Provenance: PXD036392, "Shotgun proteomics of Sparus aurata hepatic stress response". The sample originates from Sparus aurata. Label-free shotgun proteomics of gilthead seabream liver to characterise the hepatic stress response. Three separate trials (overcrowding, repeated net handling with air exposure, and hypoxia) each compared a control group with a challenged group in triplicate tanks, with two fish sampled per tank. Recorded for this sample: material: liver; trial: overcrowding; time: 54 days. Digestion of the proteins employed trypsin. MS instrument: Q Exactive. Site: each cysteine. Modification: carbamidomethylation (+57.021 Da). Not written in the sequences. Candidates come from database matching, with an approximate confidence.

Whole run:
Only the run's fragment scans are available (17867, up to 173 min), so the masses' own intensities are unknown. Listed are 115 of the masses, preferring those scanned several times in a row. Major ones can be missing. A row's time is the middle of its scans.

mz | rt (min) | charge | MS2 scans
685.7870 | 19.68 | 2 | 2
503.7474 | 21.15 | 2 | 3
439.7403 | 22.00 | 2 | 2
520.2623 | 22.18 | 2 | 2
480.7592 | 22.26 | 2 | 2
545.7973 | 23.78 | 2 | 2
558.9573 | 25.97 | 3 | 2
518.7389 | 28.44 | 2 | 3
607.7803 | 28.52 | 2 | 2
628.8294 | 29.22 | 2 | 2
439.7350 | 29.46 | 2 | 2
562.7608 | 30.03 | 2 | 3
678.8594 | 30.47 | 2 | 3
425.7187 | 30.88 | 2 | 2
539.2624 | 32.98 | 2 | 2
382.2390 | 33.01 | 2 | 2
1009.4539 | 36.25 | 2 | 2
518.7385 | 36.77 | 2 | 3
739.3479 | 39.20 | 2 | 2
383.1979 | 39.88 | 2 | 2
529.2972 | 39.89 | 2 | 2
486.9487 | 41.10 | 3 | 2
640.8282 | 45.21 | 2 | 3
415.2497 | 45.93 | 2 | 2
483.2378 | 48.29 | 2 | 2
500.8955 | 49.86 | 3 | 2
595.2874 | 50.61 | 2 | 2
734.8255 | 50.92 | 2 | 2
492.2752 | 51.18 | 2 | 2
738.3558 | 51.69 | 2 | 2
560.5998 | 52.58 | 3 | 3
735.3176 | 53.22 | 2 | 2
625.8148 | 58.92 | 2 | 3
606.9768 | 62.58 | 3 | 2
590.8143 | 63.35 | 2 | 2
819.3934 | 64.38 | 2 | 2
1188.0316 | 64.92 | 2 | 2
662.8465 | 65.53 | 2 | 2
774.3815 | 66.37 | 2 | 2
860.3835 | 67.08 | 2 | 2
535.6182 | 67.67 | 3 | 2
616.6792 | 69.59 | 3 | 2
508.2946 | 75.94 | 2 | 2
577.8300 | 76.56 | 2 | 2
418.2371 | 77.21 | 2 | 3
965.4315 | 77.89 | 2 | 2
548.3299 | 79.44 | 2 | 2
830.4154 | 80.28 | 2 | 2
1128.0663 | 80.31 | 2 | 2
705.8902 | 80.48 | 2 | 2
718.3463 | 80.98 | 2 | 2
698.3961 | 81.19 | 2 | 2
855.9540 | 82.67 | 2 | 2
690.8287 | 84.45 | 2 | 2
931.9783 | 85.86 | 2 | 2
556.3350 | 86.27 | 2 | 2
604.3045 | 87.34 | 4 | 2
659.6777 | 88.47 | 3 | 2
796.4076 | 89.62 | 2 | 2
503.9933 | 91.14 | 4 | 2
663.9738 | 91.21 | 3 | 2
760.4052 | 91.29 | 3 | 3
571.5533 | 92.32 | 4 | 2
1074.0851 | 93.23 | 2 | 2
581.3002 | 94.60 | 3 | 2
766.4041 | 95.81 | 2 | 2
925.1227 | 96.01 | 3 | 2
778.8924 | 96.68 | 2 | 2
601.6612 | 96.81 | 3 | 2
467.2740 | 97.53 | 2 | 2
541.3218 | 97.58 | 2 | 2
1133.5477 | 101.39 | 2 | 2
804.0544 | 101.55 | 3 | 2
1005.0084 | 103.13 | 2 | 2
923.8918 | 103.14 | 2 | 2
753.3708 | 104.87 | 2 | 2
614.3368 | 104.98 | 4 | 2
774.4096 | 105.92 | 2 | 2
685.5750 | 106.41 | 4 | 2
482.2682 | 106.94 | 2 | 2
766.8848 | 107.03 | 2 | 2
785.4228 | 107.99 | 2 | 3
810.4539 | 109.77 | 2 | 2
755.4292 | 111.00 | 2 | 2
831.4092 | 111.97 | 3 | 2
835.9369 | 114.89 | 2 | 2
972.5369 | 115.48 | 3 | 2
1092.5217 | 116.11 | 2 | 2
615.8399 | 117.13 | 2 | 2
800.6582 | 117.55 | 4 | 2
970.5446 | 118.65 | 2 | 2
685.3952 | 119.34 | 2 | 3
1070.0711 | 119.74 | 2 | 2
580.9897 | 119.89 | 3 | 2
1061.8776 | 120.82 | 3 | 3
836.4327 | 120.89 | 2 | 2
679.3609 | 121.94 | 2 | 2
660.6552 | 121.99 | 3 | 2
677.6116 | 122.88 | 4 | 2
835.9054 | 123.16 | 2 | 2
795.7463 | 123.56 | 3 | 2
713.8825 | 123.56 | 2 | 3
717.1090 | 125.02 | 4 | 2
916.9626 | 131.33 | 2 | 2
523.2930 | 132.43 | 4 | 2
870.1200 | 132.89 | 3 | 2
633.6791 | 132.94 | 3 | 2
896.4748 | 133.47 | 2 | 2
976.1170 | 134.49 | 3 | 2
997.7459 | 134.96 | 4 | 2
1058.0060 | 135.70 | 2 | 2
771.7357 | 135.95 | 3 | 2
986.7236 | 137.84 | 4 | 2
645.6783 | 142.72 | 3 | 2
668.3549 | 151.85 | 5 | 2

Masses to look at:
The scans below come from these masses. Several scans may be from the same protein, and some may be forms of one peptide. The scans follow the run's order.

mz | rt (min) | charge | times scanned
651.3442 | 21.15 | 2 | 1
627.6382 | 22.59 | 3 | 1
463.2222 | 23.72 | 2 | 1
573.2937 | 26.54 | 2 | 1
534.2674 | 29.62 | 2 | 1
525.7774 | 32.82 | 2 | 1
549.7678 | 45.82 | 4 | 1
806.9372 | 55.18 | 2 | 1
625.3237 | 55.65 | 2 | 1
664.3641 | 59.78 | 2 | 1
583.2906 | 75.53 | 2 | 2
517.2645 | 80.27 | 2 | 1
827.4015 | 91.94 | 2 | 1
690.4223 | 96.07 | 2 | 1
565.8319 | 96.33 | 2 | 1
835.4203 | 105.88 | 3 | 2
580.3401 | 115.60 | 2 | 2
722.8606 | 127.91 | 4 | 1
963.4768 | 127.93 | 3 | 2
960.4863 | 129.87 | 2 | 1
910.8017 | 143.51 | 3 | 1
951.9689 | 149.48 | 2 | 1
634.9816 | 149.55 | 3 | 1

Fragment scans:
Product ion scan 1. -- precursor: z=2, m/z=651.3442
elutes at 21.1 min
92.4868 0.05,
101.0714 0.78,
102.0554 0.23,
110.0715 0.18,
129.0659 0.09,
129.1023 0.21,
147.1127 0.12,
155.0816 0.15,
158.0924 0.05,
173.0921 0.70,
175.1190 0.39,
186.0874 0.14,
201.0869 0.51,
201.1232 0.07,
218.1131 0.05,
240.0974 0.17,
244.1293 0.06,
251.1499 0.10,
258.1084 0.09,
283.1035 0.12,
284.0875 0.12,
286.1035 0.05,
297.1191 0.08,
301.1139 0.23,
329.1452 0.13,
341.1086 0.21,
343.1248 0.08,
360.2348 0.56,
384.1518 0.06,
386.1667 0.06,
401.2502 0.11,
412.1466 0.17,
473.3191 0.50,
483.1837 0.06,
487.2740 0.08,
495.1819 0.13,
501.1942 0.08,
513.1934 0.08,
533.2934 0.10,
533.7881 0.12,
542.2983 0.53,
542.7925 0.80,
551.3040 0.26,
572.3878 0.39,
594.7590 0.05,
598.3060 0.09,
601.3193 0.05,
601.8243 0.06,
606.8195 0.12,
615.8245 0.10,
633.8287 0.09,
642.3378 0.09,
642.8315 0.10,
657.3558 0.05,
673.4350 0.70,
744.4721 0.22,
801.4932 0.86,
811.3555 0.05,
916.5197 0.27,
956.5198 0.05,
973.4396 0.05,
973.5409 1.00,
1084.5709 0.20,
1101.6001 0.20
Explained peaks:
| m/z | ion |
|---|---|
| 101.0714 | imm Q |
| 102.0554 | imm E |
| 129.0659 | internal-GA |
| 158.0924 | y1-NH3 |
| 173.0921 | a2 |
| 175.1190 | y1 |
| 186.0874 | internal-QG |
| 201.0869 | b2 |
| 201.1232 | internal-TV |
| 240.0974 | internal-EQ-H2O |
| 258.1084 | internal-EQ |
| 301.1139 | internal-QGD |
| 329.1452 | b3 |
| 360.2348 | y3 |
| 386.1667 | b4 |
| 401.2502 | y8++ |
| 473.3191 | y4 |
| 483.1837 | b5-H2O |
| 487.2740 | y10++ |
| 501.1942 | b5 |
| 542.2983 | y11-H2O++ |
| 542.7925 | y11-NH3++ |
| 551.3040 | y11++ |
| 572.3878 | y5 |
| 606.8195 | y12-H2O++ |
| 615.8245 | y12++ |
| 642.3378 | parent-H2O++ |
| 642.8315 | parent-NH3++ |
| 673.4350 | y6 |
| 744.4721 | y7 |
| 801.4932 | y8 |
| 811.3555 | b9-H2O |
| 916.5197 | y9 |
| 956.5198 | y10-NH3 |
| 973.5409 | y10 |
| 1084.5709 | y11-NH3 |
| 1101.6001 | y11 |
Candidate sequences:
- AEQGDGATVLGKR (99%)

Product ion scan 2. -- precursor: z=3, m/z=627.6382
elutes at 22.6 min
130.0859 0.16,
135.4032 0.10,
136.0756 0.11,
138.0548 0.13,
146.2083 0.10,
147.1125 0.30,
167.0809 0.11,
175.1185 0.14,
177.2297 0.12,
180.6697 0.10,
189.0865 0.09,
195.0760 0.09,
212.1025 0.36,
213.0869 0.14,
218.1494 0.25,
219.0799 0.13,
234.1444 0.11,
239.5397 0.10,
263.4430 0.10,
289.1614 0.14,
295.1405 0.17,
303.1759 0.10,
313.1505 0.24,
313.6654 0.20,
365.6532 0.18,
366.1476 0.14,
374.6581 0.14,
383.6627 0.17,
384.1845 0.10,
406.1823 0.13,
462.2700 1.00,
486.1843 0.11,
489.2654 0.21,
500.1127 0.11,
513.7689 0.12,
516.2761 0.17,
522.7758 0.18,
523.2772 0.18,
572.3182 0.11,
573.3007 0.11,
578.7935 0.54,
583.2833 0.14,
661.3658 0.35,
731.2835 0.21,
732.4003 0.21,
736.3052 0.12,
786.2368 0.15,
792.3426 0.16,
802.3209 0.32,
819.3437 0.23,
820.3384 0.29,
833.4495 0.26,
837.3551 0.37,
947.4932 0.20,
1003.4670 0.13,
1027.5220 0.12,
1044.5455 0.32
Explained peaks:
| m/z | ion |
|---|---|
| 130.0859 | y1-NH3 |
| 147.1125 | y1 |
| 212.1025 | internal-PN |
| 218.1494 | y2 |
| 295.1405 | internal-PNT-H2O |
| 313.1505 | internal-PNT |
| 374.6581 | b7-H2O++ |
| 383.6627 | b7++ |
| 384.1845 | internal-APNT |
| 462.2700 | y4 |
| 513.7689 | y10-H2O++ |
| 522.7758 | y10++ |
| 523.2772 | y10++ 13C |
| 573.3007 | y5-NH3 |
| 583.2833 | internal-PNTAAQ |
| 661.3658 | y6 |
| 732.4003 | y7 |
| 819.3437 | b8-H2O |
| 820.3384 | b8-NH3 |
| 833.4495 | y8 |
| 837.3551 | b8 |
| 947.4932 | y9 |
| 1027.5220 | y10-NH3 |
| 1044.5455 | y10 |
Candidate sequences:
- QANHNNSAPNTAAQPFAK (99%)

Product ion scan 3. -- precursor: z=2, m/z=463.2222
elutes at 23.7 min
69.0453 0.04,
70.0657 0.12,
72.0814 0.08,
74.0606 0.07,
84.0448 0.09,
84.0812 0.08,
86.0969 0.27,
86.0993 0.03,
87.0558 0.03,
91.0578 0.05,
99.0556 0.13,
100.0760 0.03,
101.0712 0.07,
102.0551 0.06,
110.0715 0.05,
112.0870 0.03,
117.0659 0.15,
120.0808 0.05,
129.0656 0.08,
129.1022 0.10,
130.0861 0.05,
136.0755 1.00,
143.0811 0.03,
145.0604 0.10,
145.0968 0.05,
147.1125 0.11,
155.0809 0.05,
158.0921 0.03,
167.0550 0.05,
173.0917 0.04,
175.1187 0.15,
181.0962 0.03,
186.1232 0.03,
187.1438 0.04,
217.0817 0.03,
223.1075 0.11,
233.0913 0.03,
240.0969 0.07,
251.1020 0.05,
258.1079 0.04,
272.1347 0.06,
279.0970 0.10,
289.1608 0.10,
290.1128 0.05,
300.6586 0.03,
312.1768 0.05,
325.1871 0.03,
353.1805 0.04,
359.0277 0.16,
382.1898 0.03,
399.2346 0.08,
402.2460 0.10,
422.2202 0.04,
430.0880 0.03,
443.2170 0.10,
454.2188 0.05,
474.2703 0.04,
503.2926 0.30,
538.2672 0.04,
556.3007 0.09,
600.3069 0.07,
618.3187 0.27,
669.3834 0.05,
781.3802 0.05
Explained peaks:
| m/z | ion |
|---|---|
| 74.0606 | imm T |
| 86.0969 | imm L/I |
| 87.0558 | imm N |
| 112.0870 | imm R-NH3 |
| 117.0659 | a2 |
| 136.0755 | imm Y |
| 145.0604 | b2 |
| 158.0921 | y1-NH3 |
| 175.1187 | y1 |
| 217.0817 | internal-DT |
| 223.1075 | internal-SY-CO |
| 233.0913 | internal-SY-H2O |
| 251.1020 | internal-SY |
| 272.1347 | y2-NH3 |
| 279.0970 | internal-YD |
| 289.1608 | y2 |
| 290.1128 | b3-H2O |
| 300.6586 | y5-H2O++ |
| 382.1898 | y6-H2O++ |
| 402.2460 | y3 |
| 454.2188 | parent-H2O++ |
| 503.2926 | y4 |
| 600.3069 | y5-H2O |
| 618.3187 | y5 |
| 781.3802 | y6 |
Candidate sequences:
- GSYDTINR (99%)

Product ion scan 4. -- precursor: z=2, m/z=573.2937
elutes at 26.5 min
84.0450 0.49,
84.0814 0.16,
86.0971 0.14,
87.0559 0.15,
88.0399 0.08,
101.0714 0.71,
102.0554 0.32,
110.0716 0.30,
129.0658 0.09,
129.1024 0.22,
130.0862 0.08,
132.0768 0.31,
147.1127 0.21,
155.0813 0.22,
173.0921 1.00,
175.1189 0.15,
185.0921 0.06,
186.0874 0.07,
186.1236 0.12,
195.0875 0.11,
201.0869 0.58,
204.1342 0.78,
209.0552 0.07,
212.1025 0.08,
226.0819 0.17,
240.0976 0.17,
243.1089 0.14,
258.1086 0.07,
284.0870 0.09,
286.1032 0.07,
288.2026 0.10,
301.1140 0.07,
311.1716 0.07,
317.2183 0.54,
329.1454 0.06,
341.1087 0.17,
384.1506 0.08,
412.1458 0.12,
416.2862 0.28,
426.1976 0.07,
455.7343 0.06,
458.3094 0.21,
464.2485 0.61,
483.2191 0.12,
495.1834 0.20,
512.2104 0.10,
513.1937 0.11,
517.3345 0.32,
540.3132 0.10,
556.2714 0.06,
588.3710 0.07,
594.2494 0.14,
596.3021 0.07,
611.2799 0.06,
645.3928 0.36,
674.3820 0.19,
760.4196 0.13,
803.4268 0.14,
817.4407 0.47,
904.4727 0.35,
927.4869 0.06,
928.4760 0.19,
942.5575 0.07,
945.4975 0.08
Against scan 1, the neutral mass is about 156.10 Da lighter. Shared peaks include that scan's b2 and b3. Moved by the same mass: scan 1's y3 to 204.1342 (y2 here), y4 to 317.2183 (y3 here), y5 to 416.2862 (y4 here), y6 to 517.3345 (y5 here), y7 to 588.3710 (y6 here).
Explained peaks:
| m/z | ion |
|---|---|
| 84.0450 | imm E-H2O |
| 84.0814 | imm K-NH3 |
| 86.0971 | imm L/I |
| 88.0399 | imm D |
| 101.0714 | imm Q |
| 102.0554 | imm E |
| 129.0658 | internal-GA |
| 129.1024 | y1-H2O |
| 130.0862 | y1-NH3 |
| 147.1127 | y1 |
| 173.0921 | a2 |
| 186.0874 | internal-QG |
| 186.1236 | y2-H2O |
| 201.0869 | b2 |
| 204.1342 | y2 |
| 240.0976 | internal-EQ-H2O |
| 258.1086 | internal-EQ |
| 301.1140 | internal-QGD |
| 317.2183 | y3 |
| 329.1454 | b3 |
| 416.2862 | y4 |
| 464.2485 | y10-H2O++ |
| 517.3345 | y5 |
| 588.3710 | y6 |
| 645.3928 | y7 |
| 760.4196 | y8 |
| 817.4407 | y9 |
| 927.4869 | y10-H2O |
| 928.4760 | y10-NH3 |
| 945.4975 | y10 |
Candidate sequences:
- AEQGDGATVLGK (99%)
Probable co-eluting peptide: NQTETDAVIR (2+, m/z 573.79): y1 175.1189, b2 243.1089, y2 288.2026, y4 458.3094, y6 674.3820, y7 803.4268, y8 904.4727

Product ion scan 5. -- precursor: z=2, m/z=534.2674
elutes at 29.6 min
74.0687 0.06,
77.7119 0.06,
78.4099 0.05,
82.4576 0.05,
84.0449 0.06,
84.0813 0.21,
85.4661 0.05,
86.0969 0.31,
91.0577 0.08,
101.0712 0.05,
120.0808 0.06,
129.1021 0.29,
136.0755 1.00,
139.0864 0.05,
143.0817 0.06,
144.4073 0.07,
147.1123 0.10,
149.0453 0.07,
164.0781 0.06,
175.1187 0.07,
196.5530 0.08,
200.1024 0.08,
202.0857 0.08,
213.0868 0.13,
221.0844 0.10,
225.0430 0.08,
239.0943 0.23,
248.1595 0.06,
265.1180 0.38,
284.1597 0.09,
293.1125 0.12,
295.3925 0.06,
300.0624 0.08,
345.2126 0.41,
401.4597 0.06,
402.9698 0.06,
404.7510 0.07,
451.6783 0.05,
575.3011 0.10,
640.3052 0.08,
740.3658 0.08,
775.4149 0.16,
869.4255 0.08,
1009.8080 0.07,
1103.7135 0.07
Explained peaks:
| m/z | ion |
|---|---|
| 84.0449 | imm E-H2O |
| 84.0813 | imm K-NH3 |
| 86.0969 | imm L/I |
| 129.1021 | y1-H2O |
| 136.0755 | imm Y |
| 147.1123 | y1 |
| 248.1595 | y2 |
| 265.1180 | a2 |
| 293.1125 | b2 |
| 345.2126 | y3 |
| 575.3011 | y5 |
| 775.4149 | y7 |
Candidate sequences:
- YESLTEPTK (99%)

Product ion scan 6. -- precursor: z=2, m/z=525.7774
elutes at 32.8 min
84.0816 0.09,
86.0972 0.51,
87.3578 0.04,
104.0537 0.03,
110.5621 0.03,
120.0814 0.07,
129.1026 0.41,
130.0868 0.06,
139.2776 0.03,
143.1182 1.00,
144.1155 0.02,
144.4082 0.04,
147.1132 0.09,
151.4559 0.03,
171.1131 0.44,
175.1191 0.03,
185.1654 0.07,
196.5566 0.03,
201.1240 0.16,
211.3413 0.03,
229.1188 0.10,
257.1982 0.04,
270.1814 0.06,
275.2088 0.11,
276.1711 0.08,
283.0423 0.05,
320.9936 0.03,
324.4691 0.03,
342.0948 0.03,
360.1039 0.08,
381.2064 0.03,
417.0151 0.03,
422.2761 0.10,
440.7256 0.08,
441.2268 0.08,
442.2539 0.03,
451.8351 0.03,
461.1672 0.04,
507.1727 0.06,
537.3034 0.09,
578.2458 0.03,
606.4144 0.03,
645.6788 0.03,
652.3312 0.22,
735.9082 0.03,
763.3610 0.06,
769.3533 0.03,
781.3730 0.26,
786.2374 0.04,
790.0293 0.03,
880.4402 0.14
Explained peaks:
| m/z | ion |
|---|---|
| 84.0816 | imm K-NH3 |
| 86.0972 | imm L/I |
| 120.0814 | imm F |
| 129.1026 | y1-H2O |
| 130.0868 | y1-NH3 |
| 143.1182 | a2 |
| 147.1132 | y1 |
| 171.1131 | b2 |
| 201.1240 | internal-VE-CO |
| 229.1188 | internal-VE |
| 257.1982 | y2-H2O |
| 270.1814 | b3 |
| 275.2088 | y2 |
| 276.1711 | internal-FK |
| 342.0948 | internal-EDD-H2O |
| 360.1039 | internal-EDD |
| 422.2761 | y3 |
| 440.7256 | y7++ |
| 441.2268 | y7++ 13C |
| 507.1727 | internal-EDDF |
| 537.3034 | y4 |
| 652.3312 | y5 |
| 763.3610 | y6-H2O |
| 781.3730 | y6 |
| 880.4402 | y7 |
Candidate sequences:
- GLVEDDFKK (99%)

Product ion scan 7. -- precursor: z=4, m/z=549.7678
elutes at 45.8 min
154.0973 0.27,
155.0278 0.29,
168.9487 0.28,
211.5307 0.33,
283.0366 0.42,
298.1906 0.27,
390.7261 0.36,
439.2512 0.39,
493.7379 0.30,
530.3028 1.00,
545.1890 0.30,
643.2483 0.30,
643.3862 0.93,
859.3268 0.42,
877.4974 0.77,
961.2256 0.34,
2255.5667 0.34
Explained peaks:
| m/z | ion |
|---|---|
| 390.7261 | y7++ |
| 439.2512 | y8++ |
| 530.3028 | y5 |
| 643.2483 | b5-NH3 |
| 643.3862 | y6 |
| 859.3268 | b7-NH3 |
| 877.4974 | y8 |
Candidate sequences:
- QMERDESVGESAPHIANIGR (60%)

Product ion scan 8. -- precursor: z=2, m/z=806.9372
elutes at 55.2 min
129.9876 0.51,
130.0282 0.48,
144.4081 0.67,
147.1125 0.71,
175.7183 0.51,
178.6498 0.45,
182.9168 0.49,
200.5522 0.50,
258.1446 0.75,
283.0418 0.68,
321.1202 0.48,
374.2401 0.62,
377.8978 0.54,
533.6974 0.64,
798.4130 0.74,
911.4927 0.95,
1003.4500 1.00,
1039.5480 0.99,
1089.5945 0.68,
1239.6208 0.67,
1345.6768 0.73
Explained peaks:
| m/z | ion |
|---|---|
| 147.1125 | y1 |
| 258.1446 | y2-NH3 |
| 374.2401 | y3 |
| 798.4130 | b7 |
| 911.4927 | b8 |
| 1039.5480 | b9 |
| 1239.6208 | b11 |
Candidate sequences:
- EREAIQAIQAEVQK (90%)

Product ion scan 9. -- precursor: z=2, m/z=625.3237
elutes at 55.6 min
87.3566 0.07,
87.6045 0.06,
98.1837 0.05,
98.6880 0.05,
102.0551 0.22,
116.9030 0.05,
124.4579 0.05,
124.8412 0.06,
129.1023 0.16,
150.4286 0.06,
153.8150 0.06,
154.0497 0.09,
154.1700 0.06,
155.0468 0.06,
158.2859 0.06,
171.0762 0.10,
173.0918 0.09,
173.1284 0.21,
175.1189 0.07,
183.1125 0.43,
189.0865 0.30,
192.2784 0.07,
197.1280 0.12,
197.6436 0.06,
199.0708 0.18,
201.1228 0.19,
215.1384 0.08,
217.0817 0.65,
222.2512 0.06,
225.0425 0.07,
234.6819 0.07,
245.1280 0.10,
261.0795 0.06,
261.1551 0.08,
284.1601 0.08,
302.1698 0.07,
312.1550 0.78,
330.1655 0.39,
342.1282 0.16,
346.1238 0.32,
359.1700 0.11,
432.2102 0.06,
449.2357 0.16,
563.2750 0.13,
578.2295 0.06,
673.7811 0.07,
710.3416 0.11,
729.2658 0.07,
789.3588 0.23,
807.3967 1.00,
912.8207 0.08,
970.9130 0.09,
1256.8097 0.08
Explained peaks:
| m/z | ion |
|---|---|
| 102.0551 | imm E |
| 129.1023 | y1-H2O |
| 171.0762 | internal-ST-H2O |
| 173.1284 | a2 |
| 183.1125 | b2-H2O |
| 189.0865 | internal-ST |
| 199.0708 | internal-SE-H2O |
| 201.1228 | b2 |
| 217.0817 | internal-SE |
| 245.1280 | internal-PF |
| 261.1551 | y2 |
| 302.1698 | a3 |
| 312.1550 | b3-H2O |
| 330.1655 | b3 |
| 359.1700 | internal-PFN |
| 432.2102 | y4-NH3 |
| 449.2357 | y4 |
| 563.2750 | y5 |
| 710.3416 | y6 |
| 807.3967 | y7 |
Candidate sequences:
- ISEIPFNSTNK (99%)

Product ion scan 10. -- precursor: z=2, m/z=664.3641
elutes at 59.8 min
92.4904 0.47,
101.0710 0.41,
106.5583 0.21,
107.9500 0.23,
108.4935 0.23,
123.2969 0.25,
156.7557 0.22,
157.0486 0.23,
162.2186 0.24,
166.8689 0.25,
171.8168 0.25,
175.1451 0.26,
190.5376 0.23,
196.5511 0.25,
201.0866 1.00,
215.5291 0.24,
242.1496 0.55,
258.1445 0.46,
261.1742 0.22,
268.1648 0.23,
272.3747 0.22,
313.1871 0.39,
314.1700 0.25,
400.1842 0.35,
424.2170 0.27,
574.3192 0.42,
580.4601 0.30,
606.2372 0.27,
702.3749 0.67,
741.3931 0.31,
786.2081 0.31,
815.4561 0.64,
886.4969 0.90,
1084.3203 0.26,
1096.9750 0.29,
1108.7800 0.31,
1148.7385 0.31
Explained peaks:
| m/z | ion |
|---|---|
| 101.0710 | imm Q |
| 201.0866 | b2 |
| 258.1445 | y2-NH3 |
| 313.1871 | internal-AIQ |
| 314.1700 | b3 |
| 424.2170 | b4-H2O |
| 574.3192 | y5 |
| 702.3749 | y6 |
| 815.4561 | y7 |
| 886.4969 | y8 |
Candidate sequences:
- EAIQAIQAEVQK (99%)

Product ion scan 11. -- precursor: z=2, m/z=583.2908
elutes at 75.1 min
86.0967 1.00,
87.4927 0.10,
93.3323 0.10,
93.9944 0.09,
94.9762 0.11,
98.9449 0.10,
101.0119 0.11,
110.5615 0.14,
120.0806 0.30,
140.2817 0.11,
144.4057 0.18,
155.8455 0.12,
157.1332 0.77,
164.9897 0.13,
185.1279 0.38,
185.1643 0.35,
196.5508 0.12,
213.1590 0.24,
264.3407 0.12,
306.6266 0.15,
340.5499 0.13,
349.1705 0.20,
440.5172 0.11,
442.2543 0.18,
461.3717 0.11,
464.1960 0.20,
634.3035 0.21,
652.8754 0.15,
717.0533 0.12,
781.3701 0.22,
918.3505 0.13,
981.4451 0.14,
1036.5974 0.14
Explained peaks:
| m/z | ion |
|---|---|
| 86.0967 | imm L/I |
| 120.0806 | imm F |
| 157.1332 | a2 |
| 185.1279 | b2 |
| 349.1705 | y3 |
| 464.1960 | y4 |
| 634.3035 | y6 |
| 781.3701 | y7 |
| 981.4451 | y9 |
Candidate sequences:
- ALEAFGLDSDK (99%)

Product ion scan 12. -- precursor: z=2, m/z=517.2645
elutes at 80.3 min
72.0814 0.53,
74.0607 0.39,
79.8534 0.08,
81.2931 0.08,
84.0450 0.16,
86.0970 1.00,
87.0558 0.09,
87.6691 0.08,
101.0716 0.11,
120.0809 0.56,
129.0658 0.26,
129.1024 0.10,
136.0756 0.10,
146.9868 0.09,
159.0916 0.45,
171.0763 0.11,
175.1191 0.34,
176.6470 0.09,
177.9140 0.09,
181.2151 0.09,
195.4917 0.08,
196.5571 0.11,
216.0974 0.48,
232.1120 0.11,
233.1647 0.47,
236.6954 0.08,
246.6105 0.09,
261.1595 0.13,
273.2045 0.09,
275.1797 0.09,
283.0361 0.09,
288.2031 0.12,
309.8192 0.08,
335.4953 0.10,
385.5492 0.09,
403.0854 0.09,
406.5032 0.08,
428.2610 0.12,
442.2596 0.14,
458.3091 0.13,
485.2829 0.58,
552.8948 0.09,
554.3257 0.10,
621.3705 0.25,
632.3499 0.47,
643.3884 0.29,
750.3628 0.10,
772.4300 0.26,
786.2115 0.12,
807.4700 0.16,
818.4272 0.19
Explained peaks:
| m/z | ion |
|---|---|
| 72.0814 | imm V |
| 74.0607 | a1 |
| 87.0558 | imm N |
| 120.0809 | imm F |
| 159.0916 | imm W |
| 175.1191 | y1 |
| 216.0974 | b2 |
| 428.2610 | y4 |
| 485.2829 | y5 |
| 632.3499 | y6 |
| 818.4272 | y7 |
Candidate sequences:
- TNWFGPVGR (99%)

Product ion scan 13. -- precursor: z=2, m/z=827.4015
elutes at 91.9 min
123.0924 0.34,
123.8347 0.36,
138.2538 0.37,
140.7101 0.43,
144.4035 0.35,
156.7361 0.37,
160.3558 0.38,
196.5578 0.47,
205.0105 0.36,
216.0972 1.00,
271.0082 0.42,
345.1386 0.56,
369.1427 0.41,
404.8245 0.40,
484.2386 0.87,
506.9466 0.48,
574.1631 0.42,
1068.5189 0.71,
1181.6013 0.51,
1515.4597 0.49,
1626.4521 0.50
Explained peaks:
| m/z | ion |
|---|---|
| 216.0972 | b2 |
| 345.1386 | b3 |
| 484.2386 | y4 |
| 1068.5189 | y10 |
| 1181.6013 | y11 |
Candidate sequences:
- SQEQLAAELAEYSSK (90%)

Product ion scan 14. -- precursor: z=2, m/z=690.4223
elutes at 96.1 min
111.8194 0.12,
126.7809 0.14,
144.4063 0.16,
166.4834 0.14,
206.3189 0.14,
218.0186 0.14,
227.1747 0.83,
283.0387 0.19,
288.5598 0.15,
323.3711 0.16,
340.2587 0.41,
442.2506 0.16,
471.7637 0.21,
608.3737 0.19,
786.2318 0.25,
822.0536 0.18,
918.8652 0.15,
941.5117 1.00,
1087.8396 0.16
Explained peaks:
| m/z | ion |
|---|---|
| 227.1747 | b2 |
| 340.2587 | b3 |
| 941.5117 | y9 |
Candidate sequences:
- ILLVPGSGQIINR (90%)

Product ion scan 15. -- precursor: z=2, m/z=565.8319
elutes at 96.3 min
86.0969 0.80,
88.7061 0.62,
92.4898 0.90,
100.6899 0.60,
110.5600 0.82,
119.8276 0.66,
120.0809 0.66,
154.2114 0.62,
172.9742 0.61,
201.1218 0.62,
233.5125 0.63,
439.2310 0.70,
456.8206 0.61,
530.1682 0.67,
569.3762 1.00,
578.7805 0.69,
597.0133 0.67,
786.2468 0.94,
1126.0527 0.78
Explained peaks:
| m/z | ion |
|---|---|
| 86.0969 | imm L/I |
| 120.0809 | imm F |
| 201.1218 | b2 |
| 569.3762 | y5 |
Candidate sequences:
- VTDFVILAPR (60%)

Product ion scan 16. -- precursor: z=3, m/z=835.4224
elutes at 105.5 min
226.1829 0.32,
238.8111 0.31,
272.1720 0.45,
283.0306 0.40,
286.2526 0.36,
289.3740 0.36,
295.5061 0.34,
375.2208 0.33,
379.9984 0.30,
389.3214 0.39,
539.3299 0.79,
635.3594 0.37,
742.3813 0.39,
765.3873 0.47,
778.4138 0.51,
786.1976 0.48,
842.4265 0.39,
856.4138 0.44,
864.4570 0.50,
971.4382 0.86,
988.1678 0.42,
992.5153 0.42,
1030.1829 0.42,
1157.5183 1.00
Explained peaks:
| m/z | ion |
|---|---|
| 272.1720 | y2 |
| 539.3299 | y5 |
| 765.3873 | b7 |
| 856.4138 | y8 |
| 864.4570 | b8 |
| 971.4382 | y9 |
| 992.5153 | b9 |
| 1157.5183 | y10 |
Candidate sequences:
- ILHESGQVQIELWDSDDAPVPR (90%)

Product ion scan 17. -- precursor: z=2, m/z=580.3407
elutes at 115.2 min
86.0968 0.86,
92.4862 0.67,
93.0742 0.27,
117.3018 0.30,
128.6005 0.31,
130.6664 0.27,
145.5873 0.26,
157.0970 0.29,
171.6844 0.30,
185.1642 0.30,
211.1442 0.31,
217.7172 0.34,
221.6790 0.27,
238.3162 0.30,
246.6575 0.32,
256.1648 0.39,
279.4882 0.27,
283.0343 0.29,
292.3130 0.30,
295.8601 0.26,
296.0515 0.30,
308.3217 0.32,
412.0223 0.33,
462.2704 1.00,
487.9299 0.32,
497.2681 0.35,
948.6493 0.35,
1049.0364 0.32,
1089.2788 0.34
Explained peaks:
| m/z | ion |
|---|---|
| 86.0968 | imm L/I |
| 157.0970 | b2 |
| 256.1648 | b3 |
| 462.2704 | y4 |
Candidate sequences:
- VGVIDLTPFAK (90%)

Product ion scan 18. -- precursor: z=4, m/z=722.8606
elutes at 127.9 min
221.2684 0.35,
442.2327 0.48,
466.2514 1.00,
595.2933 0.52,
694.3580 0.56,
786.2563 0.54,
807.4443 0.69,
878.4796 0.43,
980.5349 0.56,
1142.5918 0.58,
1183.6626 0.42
Explained peaks:
| m/z | ion |
|---|---|
| 466.2514 | y4 |
| 595.2933 | y5 |
| 694.3580 | y6 |
| 807.4443 | y7 |
| 878.4796 | y8 |
| 1142.5918 | y10 |
Candidate sequences:
- WGVNAQPYSGSPANFAVYTAIVEPHGR (60%)

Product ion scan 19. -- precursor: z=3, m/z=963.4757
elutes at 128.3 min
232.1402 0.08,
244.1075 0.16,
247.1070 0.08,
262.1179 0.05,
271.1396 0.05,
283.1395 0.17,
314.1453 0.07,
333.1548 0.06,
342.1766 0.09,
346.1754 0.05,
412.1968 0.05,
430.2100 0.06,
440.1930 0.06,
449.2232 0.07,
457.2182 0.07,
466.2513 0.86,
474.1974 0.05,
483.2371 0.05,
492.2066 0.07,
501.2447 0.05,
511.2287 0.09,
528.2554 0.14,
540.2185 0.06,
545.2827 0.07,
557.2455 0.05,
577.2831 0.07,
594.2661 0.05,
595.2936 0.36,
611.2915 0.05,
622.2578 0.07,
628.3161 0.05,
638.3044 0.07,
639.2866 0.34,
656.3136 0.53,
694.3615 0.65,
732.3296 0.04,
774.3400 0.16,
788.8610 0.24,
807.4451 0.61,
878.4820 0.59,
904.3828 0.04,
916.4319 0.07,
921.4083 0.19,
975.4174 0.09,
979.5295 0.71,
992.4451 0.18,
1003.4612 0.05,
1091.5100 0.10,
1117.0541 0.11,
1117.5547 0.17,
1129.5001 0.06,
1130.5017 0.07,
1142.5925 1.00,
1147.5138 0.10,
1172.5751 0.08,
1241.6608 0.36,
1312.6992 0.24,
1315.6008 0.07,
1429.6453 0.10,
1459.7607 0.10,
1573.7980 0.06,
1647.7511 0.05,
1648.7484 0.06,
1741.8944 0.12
Explained peaks:
| m/z | ion |
|---|---|
| 232.1402 | y2 |
| 244.1075 | b2 |
| 262.1179 | internal-NF |
| 271.1396 | internal-GVN |
| 283.1395 | internal-PAN |
| 314.1453 | internal-NAQ |
| 333.1548 | internal-ANF |
| 342.1766 | internal-GVNA |
| 430.2100 | internal-PANF |
| 440.1930 | b4-NH3 |
| 449.2232 | y4-NH3 |
| 457.2182 | b4 |
| 466.2513 | y4 |
| 492.2066 | internal-PYSGS |
| 501.2447 | internal-PANFA |
| 511.2287 | b5-NH3 |
| 528.2554 | b5 |
| 577.2831 | y5-H2O |
| 595.2936 | y5 |
| 628.3161 | a6 |
| 638.3044 | b6-H2O |
| 639.2866 | b6-NH3 |
| 656.3136 | b6 |
| 694.3615 | y6 |
| 807.4451 | y7 |
| 878.4820 | y8 |
| 916.4319 | b8 |
| 979.5295 | y9 |
| 1003.4612 | b9 |
| 1117.0541 | y21++ |
| 1117.5547 | y21++ 13C |
| 1129.5001 | b11-H2O |
| 1130.5017 | b11-H2O 13C |
| 1142.5925 | y10 |
| 1147.5138 | b11 |
| 1172.5751 | y22-NH3++ |
| 1241.6608 | y11 |
| 1312.6992 | y12 |
| 1315.6008 | b13 |
| 1429.6453 | b14 |
| 1459.7607 | y13 |
| 1573.7980 | y14 |
| 1647.7511 | b16 |
| 1648.7484 | b16 13C |
| 1741.8944 | y16 |
Candidate sequences:
- WGVNAQPYSGSPANFAVYTAIVEPHGR (99%)

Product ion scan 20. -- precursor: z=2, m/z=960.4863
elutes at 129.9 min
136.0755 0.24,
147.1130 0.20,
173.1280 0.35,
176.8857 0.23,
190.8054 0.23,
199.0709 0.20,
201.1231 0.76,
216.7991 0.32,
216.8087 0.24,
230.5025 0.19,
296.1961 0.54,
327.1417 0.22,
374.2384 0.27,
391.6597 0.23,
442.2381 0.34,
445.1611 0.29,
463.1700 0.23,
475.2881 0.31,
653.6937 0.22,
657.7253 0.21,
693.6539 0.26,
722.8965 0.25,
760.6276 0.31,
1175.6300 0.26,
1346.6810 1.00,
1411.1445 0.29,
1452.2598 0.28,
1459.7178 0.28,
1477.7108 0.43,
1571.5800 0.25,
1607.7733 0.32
Explained peaks:
| m/z | ion |
|---|---|
| 147.1130 | y1 |
| 173.1280 | a2 |
| 201.1231 | b2 |
| 296.1961 | b3-H2O |
| 374.2384 | y3 |
| 475.2881 | y4 |
| 1346.6810 | y12 |
| 1459.7178 | y13-H2O |
| 1477.7108 | y13 |
Candidate sequences:
- ISIEMN(deam)GTLEDQLTNLK (85%)
- ISIEMNGTLEDQ(deam)LTNLK (5%)
Positional isomers that this scan does not fully resolve.

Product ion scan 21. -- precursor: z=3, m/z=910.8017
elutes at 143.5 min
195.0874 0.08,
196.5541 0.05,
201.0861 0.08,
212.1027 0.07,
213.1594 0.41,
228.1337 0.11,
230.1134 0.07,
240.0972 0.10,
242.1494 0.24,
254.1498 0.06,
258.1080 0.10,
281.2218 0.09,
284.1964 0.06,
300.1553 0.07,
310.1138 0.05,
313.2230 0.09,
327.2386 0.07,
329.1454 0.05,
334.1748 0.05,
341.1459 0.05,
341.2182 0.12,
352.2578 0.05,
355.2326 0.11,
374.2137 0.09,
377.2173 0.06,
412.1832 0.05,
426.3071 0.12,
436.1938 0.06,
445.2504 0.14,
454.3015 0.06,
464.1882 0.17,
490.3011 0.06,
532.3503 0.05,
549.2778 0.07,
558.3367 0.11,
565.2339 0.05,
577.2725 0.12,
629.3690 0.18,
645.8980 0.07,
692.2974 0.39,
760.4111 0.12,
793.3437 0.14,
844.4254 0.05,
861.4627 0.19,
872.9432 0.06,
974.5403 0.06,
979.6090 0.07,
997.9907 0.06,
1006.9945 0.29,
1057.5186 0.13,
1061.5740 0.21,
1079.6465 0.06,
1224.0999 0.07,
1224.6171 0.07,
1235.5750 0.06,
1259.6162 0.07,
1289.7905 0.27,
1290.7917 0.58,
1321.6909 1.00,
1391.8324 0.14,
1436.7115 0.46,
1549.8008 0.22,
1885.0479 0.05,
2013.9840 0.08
Explained peaks:
| m/z | ion |
|---|---|
| 195.0874 | internal-GH |
| 213.1594 | b2 |
| 242.1494 | internal-LAG |
| 284.1964 | b3 |
| 310.1138 | internal-DGH |
| 313.2230 | a4 |
| 334.1748 | internal-GLY |
| 341.2182 | b4 |
| 355.2326 | internal-LAGL |
| 374.2137 | y4 |
| 426.3071 | a5 |
| 445.2504 | y5 |
| 454.3015 | b5 |
| 464.1882 | internal-PGDGH |
| 558.3367 | y6 |
| 577.2725 | internal-PGDGHI |
| 629.3690 | y7 |
| 760.4111 | y8 |
| 844.4254 | y9-NH3 |
| 861.4627 | y9 |
| 974.5403 | y10 |
| 997.9907 | y20-H2O++ |
| 1006.9945 | y20++ |
| 1057.5186 | y21++ |
| 1061.5740 | y11 |
| 1224.0999 | y24++ |
| 1259.6162 | y25++ |
| 1321.6909 | y13 |
| 1436.7115 | y14 |
| 1549.8008 | y15 |
Candidate sequences:
- VLAGLYTPGDGHIDPYSLTMALAAGAR (99%)

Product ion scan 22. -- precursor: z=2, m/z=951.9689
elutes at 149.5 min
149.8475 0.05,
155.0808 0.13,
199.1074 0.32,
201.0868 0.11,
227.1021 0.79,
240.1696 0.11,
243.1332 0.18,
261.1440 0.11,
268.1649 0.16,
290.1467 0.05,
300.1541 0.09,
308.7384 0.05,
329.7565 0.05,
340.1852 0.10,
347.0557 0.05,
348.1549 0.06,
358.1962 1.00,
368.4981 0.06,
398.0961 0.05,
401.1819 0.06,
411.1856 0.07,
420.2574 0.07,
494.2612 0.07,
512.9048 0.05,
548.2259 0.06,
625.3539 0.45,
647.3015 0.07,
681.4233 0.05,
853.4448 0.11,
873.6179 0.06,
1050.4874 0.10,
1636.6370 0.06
Explained peaks:
| m/z | ion |
|---|---|
| 155.0808 | internal-PG |
| 199.1074 | internal-PE-CO |
| 201.0868 | b2 |
| 227.1021 | internal-PE |
| 243.1332 | y2-H2O |
| 261.1440 | y2 |
| 268.1649 | internal-PGL |
| 290.1467 | internal-AFA |
| 300.1541 | b3 |
| 340.1852 | y3-H2O |
| 348.1549 | internal-EAF |
| 358.1962 | y3 |
| 411.1856 | b4-H2O |
| 494.2612 | internal-PGLPE |
| 625.3539 | y6 |
| 647.3015 | b6 |
| 853.4448 | y8 |
| 1050.4874 | b10 |
Candidate sequences:
- AEVEAFAGQFPMPGLPEL (90%)

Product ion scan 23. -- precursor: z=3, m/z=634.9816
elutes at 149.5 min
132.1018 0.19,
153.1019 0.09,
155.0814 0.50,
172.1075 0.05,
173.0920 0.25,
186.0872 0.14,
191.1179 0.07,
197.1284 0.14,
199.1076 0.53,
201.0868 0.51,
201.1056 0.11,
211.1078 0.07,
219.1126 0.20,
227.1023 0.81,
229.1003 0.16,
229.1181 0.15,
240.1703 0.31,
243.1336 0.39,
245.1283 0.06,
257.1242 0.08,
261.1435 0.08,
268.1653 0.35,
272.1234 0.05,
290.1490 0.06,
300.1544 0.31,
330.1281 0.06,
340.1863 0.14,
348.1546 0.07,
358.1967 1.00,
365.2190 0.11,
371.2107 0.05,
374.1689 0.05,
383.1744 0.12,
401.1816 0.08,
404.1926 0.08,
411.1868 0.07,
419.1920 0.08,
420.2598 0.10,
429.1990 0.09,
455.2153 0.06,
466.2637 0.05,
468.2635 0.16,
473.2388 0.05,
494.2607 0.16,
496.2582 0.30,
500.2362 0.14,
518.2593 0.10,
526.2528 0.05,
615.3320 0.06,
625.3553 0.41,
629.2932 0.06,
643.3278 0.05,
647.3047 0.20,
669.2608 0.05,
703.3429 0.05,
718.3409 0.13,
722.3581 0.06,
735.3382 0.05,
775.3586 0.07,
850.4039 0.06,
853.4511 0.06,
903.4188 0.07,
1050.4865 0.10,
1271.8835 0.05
The same neutral mass as scan 22, in a different charge state and at about the same time. The peaks in common include that scan's b2, b3, b6, b10, y2, y3, y6 and y8.
Explained peaks:
| m/z | ion |
|---|---|
| 132.1018 | y1 |
| 155.0814 | internal-PG |
| 173.0920 | a2 |
| 186.0872 | internal-GQ |
| 191.1179 | internal-AF-CO |
| 199.1076 | internal-PE-CO |
| 201.0868 | b2 |
| 201.1056 | internal-PM-CO |
| 211.1078 | internal-EV-H2O |
| 219.1126 | internal-AF |
| 227.1023 | internal-PE |
| 229.1003 | internal-PM |
| 229.1181 | internal-EV |
| 243.1336 | y2-H2O |
| 245.1283 | internal-FP |
| 257.1242 | internal-AGQ |
| 261.1435 | y2 |
| 268.1653 | internal-PGL |
| 290.1490 | internal-AFA |
| 300.1544 | b3 |
| 340.1863 | y3-H2O |
| 348.1546 | internal-EAF |
| 358.1967 | y3 |
| 365.2190 | internal-PGLP |
| 383.1744 | internal-PMPG |
| 404.1926 | internal-FAGQ |
| 411.1868 | b4-H2O |
| 419.1920 | internal-EAFA |
| 429.1990 | b4 |
| 494.2607 | internal-PGLPE |
| 496.2582 | internal-PMPGL |
| 500.2362 | b5 |
| 625.3553 | y6 |
| 629.2932 | b6-H2O |
| 647.3047 | b6 |
| 718.3409 | b7 |
| 775.3586 | b8 |
| 853.4511 | y8 |
| 903.4188 | b9 |
| 1050.4865 | b10 |
Candidate sequences:
- AEVEAFAGQFPMPGLPEL (99%)

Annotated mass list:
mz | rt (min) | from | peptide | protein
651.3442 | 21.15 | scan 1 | AEQGDGATVLGKR | DMGDH
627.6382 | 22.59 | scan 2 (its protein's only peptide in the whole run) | QANHNNSAPNTAAQPFAK | zyx (rests on one peptide)
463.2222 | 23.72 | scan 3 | GSYDTINR | nceh1a
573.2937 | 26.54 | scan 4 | AEQGDGATVLGK | DMGDH
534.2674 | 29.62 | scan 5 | YESLTEPTK | HSP90AB1
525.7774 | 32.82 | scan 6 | GLVEDDFKK | SHMT1
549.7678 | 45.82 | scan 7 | QMERDESVGESAPHIANIGR (uncertain) | CAPZB, if the peptide is right
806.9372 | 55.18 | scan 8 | EREAIQAIQAEVQK | ACTN4
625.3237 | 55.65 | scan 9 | ISEIPFNSTNK | ATP1A1
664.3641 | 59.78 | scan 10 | EAIQAIQAEVQK | ACTN4
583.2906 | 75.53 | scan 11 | ALEAFGLDSDK | SHMT1
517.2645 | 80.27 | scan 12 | TNWFGPVGR | DMGDH
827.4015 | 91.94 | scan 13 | SQEQLAAELAEYSSK | EZR
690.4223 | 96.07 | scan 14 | ILLVPGSGQIINR | ABCD3
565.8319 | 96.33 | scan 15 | VTDFVILAPR (uncertain) | EZR, if the peptide is right
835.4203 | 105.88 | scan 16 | ILHESGQVQIELWDSDDAPVPR | grhprb
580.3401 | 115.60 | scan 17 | VGVIDLTPFAK | DMGDH
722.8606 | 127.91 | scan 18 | WGVNAQPYSGSPANFAVYTAIVEPHGR (uncertain) | SHMT1, if the peptide is right
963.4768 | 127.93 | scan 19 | WGVNAQPYSGSPANFAVYTAIVEPHGR | SHMT1
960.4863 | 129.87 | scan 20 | ISIEMN(deam)GTLEDQLTNLK (site uncertain) | ACTN4
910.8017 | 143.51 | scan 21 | VLAGLYTPGDGHIDPYSLTMALAAGAR | DMGDH
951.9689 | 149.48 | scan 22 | AEVEAFAGQFPMPGLPEL | SHMT1
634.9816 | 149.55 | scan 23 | AEVEAFAGQFPMPGLPEL | SHMT1

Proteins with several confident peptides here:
- Scans 1, 4, 12, 17 and 21: 5 peptides of Dimethylglycine dehydrogenase, mitochondrial (DMGDH, A0A671VKX2). These scans cover residues 38-50, 186-212, 517-525 and 534-544 of its 870 residues.
- Scans 6, 11, 19, 22 and 23: 4 peptides of Serine hydroxymethyltransferase (SHMT1, A0A671WIA5). These scans cover residues 102-139, 413-421 and 468-485 of its 485 residues. Scan 18 may belong here too.
- Scans 8, 10 and 20: 3 peptides of Actinin alpha 4 (ACTN4, A0A671WKF9). These scans cover residues 551-564 and 643-659 of its 814 residues.